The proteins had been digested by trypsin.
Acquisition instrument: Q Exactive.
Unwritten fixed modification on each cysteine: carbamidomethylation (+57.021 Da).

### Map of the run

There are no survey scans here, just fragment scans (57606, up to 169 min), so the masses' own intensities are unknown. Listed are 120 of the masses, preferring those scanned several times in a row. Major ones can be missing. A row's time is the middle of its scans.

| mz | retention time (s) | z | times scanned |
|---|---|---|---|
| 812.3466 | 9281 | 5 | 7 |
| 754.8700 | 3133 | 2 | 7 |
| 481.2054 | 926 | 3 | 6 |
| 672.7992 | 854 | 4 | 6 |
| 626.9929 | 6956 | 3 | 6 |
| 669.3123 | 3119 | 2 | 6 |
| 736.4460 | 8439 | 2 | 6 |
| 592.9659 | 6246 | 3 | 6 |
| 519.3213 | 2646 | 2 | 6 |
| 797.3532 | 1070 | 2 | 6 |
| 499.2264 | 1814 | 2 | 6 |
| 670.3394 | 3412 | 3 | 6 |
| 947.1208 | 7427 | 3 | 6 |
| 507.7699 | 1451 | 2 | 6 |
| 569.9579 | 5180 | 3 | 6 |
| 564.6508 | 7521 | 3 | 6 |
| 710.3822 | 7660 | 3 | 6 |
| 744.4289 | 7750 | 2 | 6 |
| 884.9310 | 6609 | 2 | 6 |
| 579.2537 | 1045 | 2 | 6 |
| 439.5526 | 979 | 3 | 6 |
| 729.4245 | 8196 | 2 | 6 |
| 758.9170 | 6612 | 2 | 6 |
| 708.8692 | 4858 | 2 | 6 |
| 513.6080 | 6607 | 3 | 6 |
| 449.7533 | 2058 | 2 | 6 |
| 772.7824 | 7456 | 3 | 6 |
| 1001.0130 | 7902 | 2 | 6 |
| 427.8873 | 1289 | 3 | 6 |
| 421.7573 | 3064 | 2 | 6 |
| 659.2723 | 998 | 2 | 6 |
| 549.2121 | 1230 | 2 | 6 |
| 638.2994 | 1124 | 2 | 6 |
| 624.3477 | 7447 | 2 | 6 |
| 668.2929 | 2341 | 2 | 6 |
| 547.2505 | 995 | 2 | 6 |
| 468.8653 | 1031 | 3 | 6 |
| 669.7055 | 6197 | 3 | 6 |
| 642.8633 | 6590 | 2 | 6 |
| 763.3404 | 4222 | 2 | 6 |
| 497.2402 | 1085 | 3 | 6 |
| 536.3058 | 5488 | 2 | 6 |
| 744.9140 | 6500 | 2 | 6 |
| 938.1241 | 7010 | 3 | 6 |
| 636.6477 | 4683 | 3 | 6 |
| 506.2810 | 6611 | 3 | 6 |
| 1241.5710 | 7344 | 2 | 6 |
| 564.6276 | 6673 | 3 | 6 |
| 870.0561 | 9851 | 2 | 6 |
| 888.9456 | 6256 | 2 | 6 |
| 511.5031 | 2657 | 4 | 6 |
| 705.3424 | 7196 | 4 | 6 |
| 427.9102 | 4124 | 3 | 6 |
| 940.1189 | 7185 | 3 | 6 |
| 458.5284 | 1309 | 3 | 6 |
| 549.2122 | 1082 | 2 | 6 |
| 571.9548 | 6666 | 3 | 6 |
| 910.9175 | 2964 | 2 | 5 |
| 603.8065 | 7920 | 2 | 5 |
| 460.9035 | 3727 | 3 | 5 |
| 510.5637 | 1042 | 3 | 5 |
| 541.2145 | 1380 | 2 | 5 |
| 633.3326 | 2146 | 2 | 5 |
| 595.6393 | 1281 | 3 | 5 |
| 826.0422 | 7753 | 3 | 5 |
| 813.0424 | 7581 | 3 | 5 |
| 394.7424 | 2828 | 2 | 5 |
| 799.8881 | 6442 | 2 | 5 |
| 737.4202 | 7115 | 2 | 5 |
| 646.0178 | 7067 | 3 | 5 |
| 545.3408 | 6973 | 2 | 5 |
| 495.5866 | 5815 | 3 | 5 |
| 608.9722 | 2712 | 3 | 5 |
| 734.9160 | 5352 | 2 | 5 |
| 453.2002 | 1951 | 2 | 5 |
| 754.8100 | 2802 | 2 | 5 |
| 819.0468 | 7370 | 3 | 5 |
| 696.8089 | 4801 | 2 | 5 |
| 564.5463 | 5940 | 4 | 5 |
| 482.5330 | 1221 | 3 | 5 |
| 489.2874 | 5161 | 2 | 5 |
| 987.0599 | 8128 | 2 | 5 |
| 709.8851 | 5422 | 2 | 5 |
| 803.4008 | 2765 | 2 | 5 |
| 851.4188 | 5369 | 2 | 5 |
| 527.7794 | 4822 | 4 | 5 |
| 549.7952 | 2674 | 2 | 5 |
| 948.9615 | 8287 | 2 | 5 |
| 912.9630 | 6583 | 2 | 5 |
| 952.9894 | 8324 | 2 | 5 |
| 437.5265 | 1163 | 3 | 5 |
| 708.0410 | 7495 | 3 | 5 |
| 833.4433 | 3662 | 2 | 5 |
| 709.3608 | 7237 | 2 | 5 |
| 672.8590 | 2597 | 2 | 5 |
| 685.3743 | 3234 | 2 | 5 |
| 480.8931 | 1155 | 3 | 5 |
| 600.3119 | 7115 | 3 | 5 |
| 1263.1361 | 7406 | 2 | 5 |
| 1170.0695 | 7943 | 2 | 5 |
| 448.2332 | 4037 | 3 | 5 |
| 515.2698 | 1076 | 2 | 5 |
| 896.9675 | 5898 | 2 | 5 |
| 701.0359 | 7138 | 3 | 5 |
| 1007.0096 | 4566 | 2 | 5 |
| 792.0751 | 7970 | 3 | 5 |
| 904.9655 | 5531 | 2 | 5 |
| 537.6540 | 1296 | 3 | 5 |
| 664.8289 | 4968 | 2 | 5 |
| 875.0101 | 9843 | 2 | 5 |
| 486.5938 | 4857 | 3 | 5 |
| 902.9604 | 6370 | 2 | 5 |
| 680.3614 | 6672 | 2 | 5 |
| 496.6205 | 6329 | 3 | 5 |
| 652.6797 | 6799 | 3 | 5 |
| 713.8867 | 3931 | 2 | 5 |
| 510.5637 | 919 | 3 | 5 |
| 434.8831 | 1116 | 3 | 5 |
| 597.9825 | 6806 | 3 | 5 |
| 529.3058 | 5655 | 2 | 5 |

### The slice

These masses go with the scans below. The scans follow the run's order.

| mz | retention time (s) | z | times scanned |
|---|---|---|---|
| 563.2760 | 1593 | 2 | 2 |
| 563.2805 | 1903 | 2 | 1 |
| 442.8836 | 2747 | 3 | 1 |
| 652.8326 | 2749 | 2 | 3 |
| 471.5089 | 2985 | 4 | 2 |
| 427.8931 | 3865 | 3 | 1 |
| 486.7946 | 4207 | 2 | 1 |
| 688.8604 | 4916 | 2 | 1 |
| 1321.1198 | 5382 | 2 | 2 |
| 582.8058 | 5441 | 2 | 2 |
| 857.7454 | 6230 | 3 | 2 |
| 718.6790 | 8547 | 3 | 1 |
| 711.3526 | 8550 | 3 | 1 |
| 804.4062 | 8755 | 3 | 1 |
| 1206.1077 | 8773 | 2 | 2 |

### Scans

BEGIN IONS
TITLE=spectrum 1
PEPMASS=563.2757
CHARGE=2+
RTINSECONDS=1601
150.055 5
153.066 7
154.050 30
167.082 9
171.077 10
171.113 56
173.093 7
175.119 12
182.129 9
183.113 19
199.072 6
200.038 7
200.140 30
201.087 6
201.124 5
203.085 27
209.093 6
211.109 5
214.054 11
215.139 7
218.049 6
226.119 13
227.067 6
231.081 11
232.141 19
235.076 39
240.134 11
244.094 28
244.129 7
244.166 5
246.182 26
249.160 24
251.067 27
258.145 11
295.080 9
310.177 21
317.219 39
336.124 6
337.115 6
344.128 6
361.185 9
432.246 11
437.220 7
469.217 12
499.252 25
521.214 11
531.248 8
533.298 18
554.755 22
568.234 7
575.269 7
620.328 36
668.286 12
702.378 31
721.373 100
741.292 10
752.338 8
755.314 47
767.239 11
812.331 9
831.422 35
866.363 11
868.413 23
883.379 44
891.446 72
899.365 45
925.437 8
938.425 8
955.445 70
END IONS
Peptide call: AVSM[+15.9949]TSTDGLK
How sure: confident, 99%
Fragment assignments:
- 721.37: y7+
- 891.45: y9-CH4SO+
- 955.45: y9+
- 171.11: b2+
- 317.22: y3+
- 620.33: y6+
- 868.41: y8+
- 533.30: y5+
- 469.22: y9-H2O++
- 432.25: y4+
- 240.13: b3-H2O+
- 866.36: b9+
- 258.15: b3+
- 938.43: y9-NH3+
- 336.12: int. SM[+15.9949]T

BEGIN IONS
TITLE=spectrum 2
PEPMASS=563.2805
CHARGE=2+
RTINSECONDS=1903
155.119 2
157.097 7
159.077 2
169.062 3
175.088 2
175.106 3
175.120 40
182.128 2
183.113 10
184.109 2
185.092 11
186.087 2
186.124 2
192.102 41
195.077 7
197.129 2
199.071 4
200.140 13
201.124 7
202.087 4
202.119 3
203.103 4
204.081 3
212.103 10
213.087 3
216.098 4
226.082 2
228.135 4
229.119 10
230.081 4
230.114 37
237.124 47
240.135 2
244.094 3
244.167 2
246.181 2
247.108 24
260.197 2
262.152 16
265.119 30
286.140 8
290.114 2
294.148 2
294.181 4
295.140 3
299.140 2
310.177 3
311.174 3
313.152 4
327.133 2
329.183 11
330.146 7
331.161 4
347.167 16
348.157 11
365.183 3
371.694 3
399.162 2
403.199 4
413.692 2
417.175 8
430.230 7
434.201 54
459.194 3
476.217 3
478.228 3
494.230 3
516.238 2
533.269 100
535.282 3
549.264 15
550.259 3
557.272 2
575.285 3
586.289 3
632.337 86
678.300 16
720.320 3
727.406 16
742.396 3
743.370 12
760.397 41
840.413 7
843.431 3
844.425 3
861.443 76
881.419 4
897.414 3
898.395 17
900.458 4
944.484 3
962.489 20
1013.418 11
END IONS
Peptide call: YTTQVVSGDR
How sure: confident, 99%
Fragment assignments:
- 533.27: y5+
- 632.34: y6+
- 861.44: y8+
- 434.20: y4+
- 237.12: a2+
- 760.40: y7+
- 175.12: y1+
- 230.11: int. TQ
- 265.12: b2+
- 247.11: b2-H2O+
- 962.49: y9+
- 347.17: y3+
- 200.14: int. QV-CO
- 743.37: y7-NH3+
- 185.09: int. TT-H2O
- 348.16: b3-H2O+
- 329.18: int. TQV
- 212.10: int. TQ-H2O
- 417.18: y4-NH3+
- 430.23: int. TTQV
- 313.15: int. TTQ-H2O
- 331.16: int. TTQ
- 228.14: int. QV
- 203.10: int. TT
- 844.43: y8-NH3+
- 311.17: int. TQV-H2O
- 944.48: y9-H2O+
- 476.22: b4-H2O+
- 175.11: int. TT-CO
- 575.29: b5-H2O+
- 494.23: b4+
- 843.43: y8-H2O+
- 202.12: int. TQ-CO
- 371.69: y7-H2O++
- 516.24: y5-NH3+

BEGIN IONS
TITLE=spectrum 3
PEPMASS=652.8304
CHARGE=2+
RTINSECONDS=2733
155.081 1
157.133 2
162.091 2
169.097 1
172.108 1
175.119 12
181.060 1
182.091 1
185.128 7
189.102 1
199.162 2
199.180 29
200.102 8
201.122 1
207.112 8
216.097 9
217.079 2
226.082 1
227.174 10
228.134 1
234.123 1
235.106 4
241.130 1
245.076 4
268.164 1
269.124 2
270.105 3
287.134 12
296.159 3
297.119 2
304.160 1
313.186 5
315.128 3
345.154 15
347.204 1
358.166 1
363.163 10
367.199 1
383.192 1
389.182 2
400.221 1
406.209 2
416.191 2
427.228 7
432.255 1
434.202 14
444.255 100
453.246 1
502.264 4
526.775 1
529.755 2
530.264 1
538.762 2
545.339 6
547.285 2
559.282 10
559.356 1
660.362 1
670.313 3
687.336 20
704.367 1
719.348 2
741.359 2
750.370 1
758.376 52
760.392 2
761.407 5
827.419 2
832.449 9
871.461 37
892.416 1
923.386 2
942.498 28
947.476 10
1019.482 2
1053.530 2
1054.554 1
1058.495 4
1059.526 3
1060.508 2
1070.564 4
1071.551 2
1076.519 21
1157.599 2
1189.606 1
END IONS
Peptide call: FSQALAQDPATR
How sure: confident, 99%
Fragment assignments:
- 444.26: y4+
- 758.38: y7+
- 871.46: y8+
- 942.50: y9+
- 687.34: y6+
- 345.15: b3-H2O+
- 434.20: b4+
- 287.13: int. SQA
- 175.12: y1+
- 559.28: y5+
- 363.16: b3+
- 216.10: int. SQ
- 207.11: a2+
- 200.10: int. QA
- 427.23: y4-NH3+
- 185.13: int. AL
- 313.19: int. QAL
- 235.11: b2+
- 1070.56: y10+
- 670.31: y6-NH3+
- 315.13: int. AQD
- 157.13: int. AL-CO
- 1053.53: y10-NH3+
- 1157.60: y11+
- 406.21: a4+
- 741.36: y7-NH3+
- 269.12: int. SQA-H2O
- 416.19: b4-H2O+
- 547.29: b5+
- 526.78: y10-H2O++
- 530.26: b5-NH3+
- 169.10: int. PA
- 400.22: int. SQAL
- 172.11: int. QA-CO
- 347.20: y3+

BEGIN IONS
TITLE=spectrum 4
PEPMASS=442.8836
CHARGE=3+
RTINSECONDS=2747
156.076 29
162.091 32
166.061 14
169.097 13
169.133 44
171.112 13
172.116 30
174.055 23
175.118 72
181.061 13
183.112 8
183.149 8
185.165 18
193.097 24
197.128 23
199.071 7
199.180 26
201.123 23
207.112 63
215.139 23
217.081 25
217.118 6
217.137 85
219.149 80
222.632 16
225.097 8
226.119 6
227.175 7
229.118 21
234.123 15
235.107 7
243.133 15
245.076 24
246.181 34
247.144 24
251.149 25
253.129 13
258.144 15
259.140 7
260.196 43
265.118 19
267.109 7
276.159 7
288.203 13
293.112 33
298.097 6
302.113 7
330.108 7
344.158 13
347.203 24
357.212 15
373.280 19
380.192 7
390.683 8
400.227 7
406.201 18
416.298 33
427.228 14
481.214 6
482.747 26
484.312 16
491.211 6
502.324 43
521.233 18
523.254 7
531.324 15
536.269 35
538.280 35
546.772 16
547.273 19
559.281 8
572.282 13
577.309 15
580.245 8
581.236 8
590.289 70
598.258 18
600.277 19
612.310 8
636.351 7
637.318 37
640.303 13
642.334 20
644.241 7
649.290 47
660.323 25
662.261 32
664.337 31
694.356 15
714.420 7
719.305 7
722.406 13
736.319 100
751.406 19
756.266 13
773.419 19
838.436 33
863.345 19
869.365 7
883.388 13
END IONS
Peptide call: unidentified

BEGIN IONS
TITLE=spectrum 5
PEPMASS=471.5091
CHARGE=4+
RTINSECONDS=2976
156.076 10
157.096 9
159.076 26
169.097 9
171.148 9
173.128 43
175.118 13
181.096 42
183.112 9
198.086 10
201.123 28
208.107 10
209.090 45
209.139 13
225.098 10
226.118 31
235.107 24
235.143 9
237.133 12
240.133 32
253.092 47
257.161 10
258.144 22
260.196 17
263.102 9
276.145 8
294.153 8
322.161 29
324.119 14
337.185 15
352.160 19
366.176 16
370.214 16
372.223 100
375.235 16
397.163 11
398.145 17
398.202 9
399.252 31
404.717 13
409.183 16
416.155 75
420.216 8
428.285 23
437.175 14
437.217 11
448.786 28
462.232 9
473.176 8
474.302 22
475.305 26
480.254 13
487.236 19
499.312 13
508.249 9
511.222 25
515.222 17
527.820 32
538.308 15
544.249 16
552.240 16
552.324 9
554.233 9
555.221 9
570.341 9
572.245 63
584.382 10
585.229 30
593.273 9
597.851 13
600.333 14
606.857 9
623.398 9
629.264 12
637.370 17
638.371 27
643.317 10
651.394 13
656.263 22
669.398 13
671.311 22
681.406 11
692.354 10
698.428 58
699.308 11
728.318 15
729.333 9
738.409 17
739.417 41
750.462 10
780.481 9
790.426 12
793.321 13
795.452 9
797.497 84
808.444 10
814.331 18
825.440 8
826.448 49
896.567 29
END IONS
Peptide call: YDHVGVGTGTVVNRPAIK
How sure: confident, 99%
Fragment assignments:
- 797.50: y7+
- 416.16: b3+
- 572.25: b5+
- 698.43: y6+
- 240.13: int. VGT-H2O
- 527.82: y10++
- 399.25: y7++
- 896.57: y8+
- 448.79: y8++
- 428.29: y4+
- 671.31: b6+
- 258.14: int. VGT
- 352.16: int. DHV
- 515.22: b4+
- 398.15: b3-H2O+
- 260.20: y2+
- 544.25: a5+
- 409.18: int. DHVG
- 499.31: y9++
- 597.85: y12-H2O++
- 681.41: y6-NH3+
- 584.38: y5+
- 643.32: a6+
- 606.86: y12++
- 554.23: b5-H2O+
- 294.15: int. HVG

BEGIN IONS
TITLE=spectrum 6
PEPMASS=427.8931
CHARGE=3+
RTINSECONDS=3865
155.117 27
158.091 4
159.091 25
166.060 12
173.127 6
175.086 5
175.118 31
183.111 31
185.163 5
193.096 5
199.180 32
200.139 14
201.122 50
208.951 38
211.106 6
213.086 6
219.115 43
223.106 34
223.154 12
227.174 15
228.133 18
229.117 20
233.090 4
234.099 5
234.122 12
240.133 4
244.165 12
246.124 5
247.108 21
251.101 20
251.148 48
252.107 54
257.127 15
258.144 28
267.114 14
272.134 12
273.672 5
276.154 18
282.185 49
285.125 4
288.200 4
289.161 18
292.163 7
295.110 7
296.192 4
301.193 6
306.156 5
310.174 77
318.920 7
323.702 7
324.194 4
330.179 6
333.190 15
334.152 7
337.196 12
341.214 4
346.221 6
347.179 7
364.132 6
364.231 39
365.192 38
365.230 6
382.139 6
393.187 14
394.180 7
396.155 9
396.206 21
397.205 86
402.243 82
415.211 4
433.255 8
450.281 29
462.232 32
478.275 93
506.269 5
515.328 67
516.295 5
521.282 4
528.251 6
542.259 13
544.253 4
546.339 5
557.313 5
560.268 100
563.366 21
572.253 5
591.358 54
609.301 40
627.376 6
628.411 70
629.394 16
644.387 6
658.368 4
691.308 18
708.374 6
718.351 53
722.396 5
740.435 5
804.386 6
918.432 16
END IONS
Peptide call: LLHNIMYSYK
How sure: confident, 99%
Fragment assignments:
- 560.27: y4+
- 478.28: b4+
- 397.21: y3+
- 310.17: y2+
- 591.36: b5+
- 364.23: b3+
- 365.19: int. LHN
- 199.18: a2+
- 450.28: a4+
- 563.37: a5+
- 691.31: y5+
- 918.43: y7+
- 227.17: b2+
- 542.26: y4-H2O+
- 292.16: y2-H2O+
- 804.39: y6+
- 364.13: int. MYS-H2O
- 528.25: y8++
- 382.14: int. MYS
- 346.22: b3-H2O+
- 722.40: b6+

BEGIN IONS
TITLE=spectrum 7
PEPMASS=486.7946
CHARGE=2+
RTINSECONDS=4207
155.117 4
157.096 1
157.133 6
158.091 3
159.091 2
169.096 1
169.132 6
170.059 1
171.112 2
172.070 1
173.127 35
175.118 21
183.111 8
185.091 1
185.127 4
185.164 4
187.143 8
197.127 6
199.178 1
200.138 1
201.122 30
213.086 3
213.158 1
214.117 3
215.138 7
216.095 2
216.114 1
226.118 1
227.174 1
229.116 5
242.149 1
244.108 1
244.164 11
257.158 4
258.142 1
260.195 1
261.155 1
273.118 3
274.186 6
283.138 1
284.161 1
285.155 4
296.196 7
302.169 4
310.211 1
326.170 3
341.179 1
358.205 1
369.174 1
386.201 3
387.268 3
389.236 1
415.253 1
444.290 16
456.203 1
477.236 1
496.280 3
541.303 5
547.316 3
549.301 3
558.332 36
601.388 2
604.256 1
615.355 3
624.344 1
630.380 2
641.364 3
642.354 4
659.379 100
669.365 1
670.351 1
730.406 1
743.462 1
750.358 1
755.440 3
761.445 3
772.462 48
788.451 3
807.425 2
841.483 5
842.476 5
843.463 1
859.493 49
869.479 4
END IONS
Peptide call: LSITNGLVR
How sure: confident, 99%
Fragment assignments:
- 659.38: y6+
- 859.49: y8+
- 772.46: y7+
- 558.33: y5+
- 173.13: a2+
- 201.12: b2+
- 175.12: y1+
- 444.29: y4+
- 187.14: int. IT-CO
- 183.11: b2-H2O+
- 296.20: b3-H2O+
- 215.14: int. IT
- 197.13: int. IT-H2O
- 274.19: y2+
- 841.48: y8-H2O+
- 541.30: y5-NH3+
- 642.35: y6-NH3+
- 257.16: y2-NH3+
- 285.16: int. NGL
- 185.16: int. LV-CO
- 302.17: int. SIT
- 273.12: int. TNG
- 386.20: int. ITNG
- 158.09: y1-NH3+
- 641.36: y6-H2O+
- 755.44: y7-NH3+
- 387.27: y3+
- 171.11: int. GL
- 216.10: int. TN
- 172.07: int. NG
- 415.25: b4+
- 284.16: int. SIT-H2O
- 213.16: int. LV

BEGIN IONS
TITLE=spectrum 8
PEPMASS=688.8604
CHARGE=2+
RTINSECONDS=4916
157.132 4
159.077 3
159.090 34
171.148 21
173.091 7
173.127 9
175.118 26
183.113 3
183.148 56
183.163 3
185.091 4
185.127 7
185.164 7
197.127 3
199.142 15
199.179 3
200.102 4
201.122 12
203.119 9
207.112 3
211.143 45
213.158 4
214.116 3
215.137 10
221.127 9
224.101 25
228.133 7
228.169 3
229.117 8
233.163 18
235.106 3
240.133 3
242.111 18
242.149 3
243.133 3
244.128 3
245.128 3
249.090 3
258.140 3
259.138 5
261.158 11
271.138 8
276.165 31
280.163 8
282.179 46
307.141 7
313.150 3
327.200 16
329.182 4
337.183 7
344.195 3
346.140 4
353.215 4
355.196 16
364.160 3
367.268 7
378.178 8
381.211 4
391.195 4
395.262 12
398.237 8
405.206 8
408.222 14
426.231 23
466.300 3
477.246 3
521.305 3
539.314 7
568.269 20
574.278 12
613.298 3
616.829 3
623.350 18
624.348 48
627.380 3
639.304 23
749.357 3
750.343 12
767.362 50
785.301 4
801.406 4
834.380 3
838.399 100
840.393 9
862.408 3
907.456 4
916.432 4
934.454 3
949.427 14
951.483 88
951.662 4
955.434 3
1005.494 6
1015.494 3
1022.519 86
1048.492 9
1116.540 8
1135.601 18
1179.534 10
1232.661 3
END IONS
Peptide call: GSPLALAQAYETR
How sure: confident, 99%
Fragment assignments:
- 838.40: y7+
- 951.48: y8+
- 1022.52: y9+
- 183.15: int. PL-CO
- 767.36: y6+
- 282.18: int. PLA
- 211.14: int. PL
- 276.17: y2+
- 175.12: y1+
- 224.10: b3-H2O+
- 426.23: b5+
- 639.30: y5+
- 568.27: y4+
- 1135.60: y10+
- 242.11: b3+
- 327.20: a4+
- 355.20: b4+
- 408.22: b5-H2O+
- 750.34: y6-NH3+
- 395.26: int. PLAL
- 398.24: a5+
- 405.21: y3+
- 271.14: int. AQA
- 337.18: b4-H2O+
- 185.13: int. LA
- 539.31: b6+
- 1005.49: y9-NH3+
- 259.14: y2-NH3+
- 185.09: int. SP
- 157.13: int. LA-CO
- 200.10: int. AQ
- 466.30: int. PLALA
- 1232.66: y11+
- 521.31: b6-H2O+
- 934.45: y8-NH3+
- 616.83: y11++
- 207.11: int. AY-CO
- 749.36: y6-H2O+
- 214.12: a3+
- 235.11: int. AY

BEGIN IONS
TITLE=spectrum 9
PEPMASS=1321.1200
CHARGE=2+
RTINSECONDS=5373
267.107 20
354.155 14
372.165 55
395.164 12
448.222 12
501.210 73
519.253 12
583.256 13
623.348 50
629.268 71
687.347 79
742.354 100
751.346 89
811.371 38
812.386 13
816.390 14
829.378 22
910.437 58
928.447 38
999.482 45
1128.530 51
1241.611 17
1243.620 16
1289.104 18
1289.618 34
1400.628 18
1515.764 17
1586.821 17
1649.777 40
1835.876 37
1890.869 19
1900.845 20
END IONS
Peptide call: AYHEQLSVAEITNSAFEPASMM[+15.9949]AK
How sure: doubtful, 35%
Alternatives: AYHEQLSVAEITNASFEPASM[+15.9949]MAK, doubtful, 25%; AYHEQLSVAEITNSAFEPASM[+15.9949]MAK, doubtful, 25%
Fragment assignments (top candidate):
- 742.35: b6+
- 751.35: y7+
- 687.35: y7-CH4SO+
- 501.21: b4+
- 629.27: b5+
- 910.44: b8-H2O+
- 372.17: b3+
- 1128.53: b10+
- 999.48: b9+
- 1649.78: y16-CH4SO+
- 811.37: b7-H2O+
- 928.45: b8+
- 1835.88: y18-CH4SO+
- 829.38: b7+
- 267.11: int. HE
- 1890.87: b17+
- 1400.63: y13+
- 1241.61: b11+
- 354.16: b3-H2O+
- 816.39: y8-CH4SO+
- 583.26: y5+
- 395.16: int. HEQ

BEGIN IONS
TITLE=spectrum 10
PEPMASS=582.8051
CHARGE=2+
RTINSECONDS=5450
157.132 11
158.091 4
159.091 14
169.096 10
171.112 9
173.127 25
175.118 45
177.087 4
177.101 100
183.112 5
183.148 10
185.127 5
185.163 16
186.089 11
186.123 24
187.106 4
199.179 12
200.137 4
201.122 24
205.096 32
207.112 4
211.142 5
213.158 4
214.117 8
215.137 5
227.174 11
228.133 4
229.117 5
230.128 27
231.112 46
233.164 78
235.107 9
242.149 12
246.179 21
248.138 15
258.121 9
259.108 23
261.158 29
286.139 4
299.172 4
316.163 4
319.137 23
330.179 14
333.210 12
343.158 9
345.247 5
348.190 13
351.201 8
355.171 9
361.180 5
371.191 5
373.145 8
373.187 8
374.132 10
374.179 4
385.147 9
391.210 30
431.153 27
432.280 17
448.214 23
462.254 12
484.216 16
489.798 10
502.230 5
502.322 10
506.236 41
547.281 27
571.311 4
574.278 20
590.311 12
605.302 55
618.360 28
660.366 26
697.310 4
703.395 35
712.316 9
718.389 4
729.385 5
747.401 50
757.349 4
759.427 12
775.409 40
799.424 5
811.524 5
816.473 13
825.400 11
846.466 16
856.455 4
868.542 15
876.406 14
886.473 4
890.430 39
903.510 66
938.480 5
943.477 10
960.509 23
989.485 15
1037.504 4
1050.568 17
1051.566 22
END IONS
Peptide call: GFNVEWSVVK
How sure: confident, 99%
Fragment assignments:
- 177.10: a2+
- 747.40: y6+
- 205.10: b2+
- 618.36: y5+
- 960.51: y8+
- 319.14: b3+
- 246.18: y2+
- 432.28: y4+
- 846.47: y7+
- 159.09: W immonium
- 943.48: y8-NH3+
- 343.16: int. NVE
- 355.17: int. WSV-H2O
- 373.19: int. WSV
- 345.25: y3+
- 729.39: y6-H2O+

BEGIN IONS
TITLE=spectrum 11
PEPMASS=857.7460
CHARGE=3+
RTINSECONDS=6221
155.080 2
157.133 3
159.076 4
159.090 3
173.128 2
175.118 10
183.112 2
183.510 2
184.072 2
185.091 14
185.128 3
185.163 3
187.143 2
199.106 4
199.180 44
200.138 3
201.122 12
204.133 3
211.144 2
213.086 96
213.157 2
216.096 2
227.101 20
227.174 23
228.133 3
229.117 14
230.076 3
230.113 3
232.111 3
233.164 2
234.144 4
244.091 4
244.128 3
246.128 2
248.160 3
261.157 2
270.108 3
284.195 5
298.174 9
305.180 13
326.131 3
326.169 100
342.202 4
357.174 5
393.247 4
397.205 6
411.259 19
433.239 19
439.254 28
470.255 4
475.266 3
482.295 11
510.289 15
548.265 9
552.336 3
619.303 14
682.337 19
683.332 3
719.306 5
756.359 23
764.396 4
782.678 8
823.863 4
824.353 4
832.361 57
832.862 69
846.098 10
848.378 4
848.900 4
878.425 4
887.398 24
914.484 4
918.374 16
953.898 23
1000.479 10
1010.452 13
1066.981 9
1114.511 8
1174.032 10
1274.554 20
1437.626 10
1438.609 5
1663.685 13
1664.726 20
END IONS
Peptide call: IIPDLLAGDPEYCNIMHADGAGTK
How sure: confident, 99%
Fragment assignments:
- 326.17: int. IPD
- 832.86: y15++ isotope
- 832.36: y15++
- 199.18: a2+
- 439.25: b4+
- 887.40: y9+
- 756.36: y8+
- 227.17: b2+
- 953.90: y18++
- 1274.55: y12+
- 411.26: a4+
- 433.24: y5+
- 918.37: y17++
- 510.29: int. PDLLA
- 619.30: y7+
- 1010.45: y19++
- 305.18: y3+
- 1663.69: y15+
- 1000.48: y10+
- 1437.63: y13+
- 1066.98: y20++
- 548.27: y6+
- 1114.51: y11+
- 357.17: int. LAGD
- 719.31: y13++
- 244.09: int. AGD
- 342.20: int. DLL
- 248.16: y2+
- 230.11: int. AGT
- 552.34: b5+
- 270.11: int. GDP

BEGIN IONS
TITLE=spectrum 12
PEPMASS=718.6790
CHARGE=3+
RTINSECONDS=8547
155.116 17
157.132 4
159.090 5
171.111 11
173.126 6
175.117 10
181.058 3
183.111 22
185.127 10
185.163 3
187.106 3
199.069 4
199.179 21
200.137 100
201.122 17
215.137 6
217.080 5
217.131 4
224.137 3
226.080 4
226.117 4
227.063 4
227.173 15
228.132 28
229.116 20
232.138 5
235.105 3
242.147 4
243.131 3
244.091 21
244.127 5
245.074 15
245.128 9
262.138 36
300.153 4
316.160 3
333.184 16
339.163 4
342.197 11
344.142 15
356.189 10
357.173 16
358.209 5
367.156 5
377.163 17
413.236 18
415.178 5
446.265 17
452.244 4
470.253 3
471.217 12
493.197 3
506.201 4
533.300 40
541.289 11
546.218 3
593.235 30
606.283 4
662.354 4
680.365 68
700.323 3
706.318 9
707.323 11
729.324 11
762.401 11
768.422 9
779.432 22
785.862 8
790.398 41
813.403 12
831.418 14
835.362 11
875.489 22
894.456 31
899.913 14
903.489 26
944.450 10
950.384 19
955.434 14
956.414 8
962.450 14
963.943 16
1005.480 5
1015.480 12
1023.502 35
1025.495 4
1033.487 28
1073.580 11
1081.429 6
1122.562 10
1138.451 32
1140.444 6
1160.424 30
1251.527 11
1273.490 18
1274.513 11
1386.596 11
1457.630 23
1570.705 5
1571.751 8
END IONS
Peptide call: not identified

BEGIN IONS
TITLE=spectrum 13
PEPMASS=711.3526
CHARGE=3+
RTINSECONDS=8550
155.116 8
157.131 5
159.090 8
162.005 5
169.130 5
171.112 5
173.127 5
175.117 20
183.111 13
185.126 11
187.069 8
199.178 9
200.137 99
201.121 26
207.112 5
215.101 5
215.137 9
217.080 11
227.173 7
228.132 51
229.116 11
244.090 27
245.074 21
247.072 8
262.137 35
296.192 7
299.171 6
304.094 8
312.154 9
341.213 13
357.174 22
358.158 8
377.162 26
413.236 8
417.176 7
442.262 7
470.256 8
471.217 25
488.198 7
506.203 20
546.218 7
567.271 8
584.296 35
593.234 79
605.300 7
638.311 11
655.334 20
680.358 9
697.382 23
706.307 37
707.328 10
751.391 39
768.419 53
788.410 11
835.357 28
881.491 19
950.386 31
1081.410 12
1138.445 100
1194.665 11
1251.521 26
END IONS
Peptide call: NLQDIIAILGMDELSEDDK
How sure: confident, 99%
Fragment assignments:
- 1138.45: y10+
- 200.14: a2+
- 593.23: y5+
- 768.42: b7+
- 228.13: b2+
- 751.39: b7-NH3+
- 584.30: b5+
- 262.14: y2+
- 950.39: y8+
- 835.36: y7+
- 244.09: int. QD
- 1251.52: y11+
- 377.16: y3+
- 201.12: int. LS
- 471.22: b4+
- 697.38: b6+
- 357.17: int. LQD
- 245.07: int. DE
- 506.20: y4+
- 881.49: b8+
- 183.11: int. LS-H2O
- 1081.41: y9+
- 229.12: int. DI
- 185.13: int. IA
- 217.08: int. SE
- 199.18: int. II-CO
- 680.36: b6-NH3+
- 247.07: int. MD
- 470.26: int. LQDI
- 358.16: int. DEL
- 304.09: int. GMD
- 413.24: int. DIIA
- 567.27: b5-NH3+
- 227.17: int. II
- 417.18: int. LGMD
- 488.20: y4-H2O+
- 171.11: int. LG
- 157.13: int. IA-CO
- 173.13: int. LS-CO

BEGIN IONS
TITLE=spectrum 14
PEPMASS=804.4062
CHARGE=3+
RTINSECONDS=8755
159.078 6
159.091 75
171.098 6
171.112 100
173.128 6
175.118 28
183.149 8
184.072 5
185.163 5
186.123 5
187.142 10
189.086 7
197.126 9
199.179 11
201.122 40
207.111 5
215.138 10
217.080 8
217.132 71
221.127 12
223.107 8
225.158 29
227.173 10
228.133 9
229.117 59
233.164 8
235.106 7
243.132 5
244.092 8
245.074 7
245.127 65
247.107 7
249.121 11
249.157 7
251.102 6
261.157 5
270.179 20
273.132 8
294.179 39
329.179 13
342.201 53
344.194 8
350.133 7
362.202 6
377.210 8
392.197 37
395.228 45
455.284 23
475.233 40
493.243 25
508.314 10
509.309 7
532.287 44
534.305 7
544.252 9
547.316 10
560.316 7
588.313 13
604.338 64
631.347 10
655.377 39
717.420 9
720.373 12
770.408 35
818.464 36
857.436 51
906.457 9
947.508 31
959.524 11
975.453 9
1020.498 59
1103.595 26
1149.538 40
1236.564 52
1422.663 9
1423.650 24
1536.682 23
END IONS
Peptide call: GLIPFFSLNWSEYSDFLTFK
How sure: confident, 99%
Fragment assignments:
- 171.11: b2+
- 159.09: W immonium
- 1020.50: y8+
- 1236.56: y10+
- 857.44: y7+
- 395.23: y3+
- 1149.54: y9+
- 294.18: y2+
- 655.38: y5+
- 392.20: int. PFF
- 770.41: y6+
- 1536.68: y12+
- 508.31: y4+
- 1422.66: y11+
- 377.21: y3-H2O+
- 350.13: int. SDF

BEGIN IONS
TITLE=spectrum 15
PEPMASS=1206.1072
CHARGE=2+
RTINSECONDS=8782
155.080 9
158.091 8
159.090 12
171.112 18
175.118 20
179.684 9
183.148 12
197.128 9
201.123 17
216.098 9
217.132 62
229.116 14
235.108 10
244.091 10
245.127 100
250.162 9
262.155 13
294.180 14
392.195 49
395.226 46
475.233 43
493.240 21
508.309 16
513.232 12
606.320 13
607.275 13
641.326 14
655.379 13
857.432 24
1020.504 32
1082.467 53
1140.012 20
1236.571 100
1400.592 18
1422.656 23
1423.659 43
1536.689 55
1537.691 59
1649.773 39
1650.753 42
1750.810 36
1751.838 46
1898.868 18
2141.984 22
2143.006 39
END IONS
The same neutral mass as scan 14, at another charge and at about the same time. Shared peaks include scan 14's y3+, y4+, y5+, y7+, y8+, y10+, y11+ and y12+.
Peptide call: GLIPFFSLNWSEYSDFLTFK
How sure: confident, 99%
Fragment assignments:
- 1236.57: y10+
- 1537.69: y12+ isotope
- 1536.69: y12+
- 392.20: int. PFF
- 395.23: y3+
- 1649.77: y13+
- 1020.50: y8+
- 857.43: y7+
- 1422.66: y11+
- 171.11: b2+
- 508.31: y4+
- 294.18: y2+
- 655.38: y5+
- 159.09: W immonium

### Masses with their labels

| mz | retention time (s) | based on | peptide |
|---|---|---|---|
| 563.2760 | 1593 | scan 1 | AVSM[+15.9949]TSTDGLK |
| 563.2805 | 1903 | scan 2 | YTTQVVSGDR |
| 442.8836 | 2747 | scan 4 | not assigned |
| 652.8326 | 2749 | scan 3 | FSQALAQDPATR |
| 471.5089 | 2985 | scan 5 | YDHVGVGTGTVVNRPAIK |
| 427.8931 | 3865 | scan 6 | LLHNIMYSYK |
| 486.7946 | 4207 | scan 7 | LSITNGLVR |
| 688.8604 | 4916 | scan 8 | GSPLALAQAYETR |
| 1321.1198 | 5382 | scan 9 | AYHEQLSVAEITNSAFEPASMM[+15.9949]AK (only a guess) |
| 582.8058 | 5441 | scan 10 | GFNVEWSVVK |
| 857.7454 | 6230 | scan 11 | IIPDLLAGDPEYCNIMHADGAGTK |
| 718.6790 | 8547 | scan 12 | not assigned |
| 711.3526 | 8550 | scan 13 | NLQDIIAILGMDELSEDDK |
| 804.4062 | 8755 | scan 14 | GLIPFFSLNWSEYSDFLTFK |
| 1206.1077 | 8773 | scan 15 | GLIPFFSLNWSEYSDFLTFK |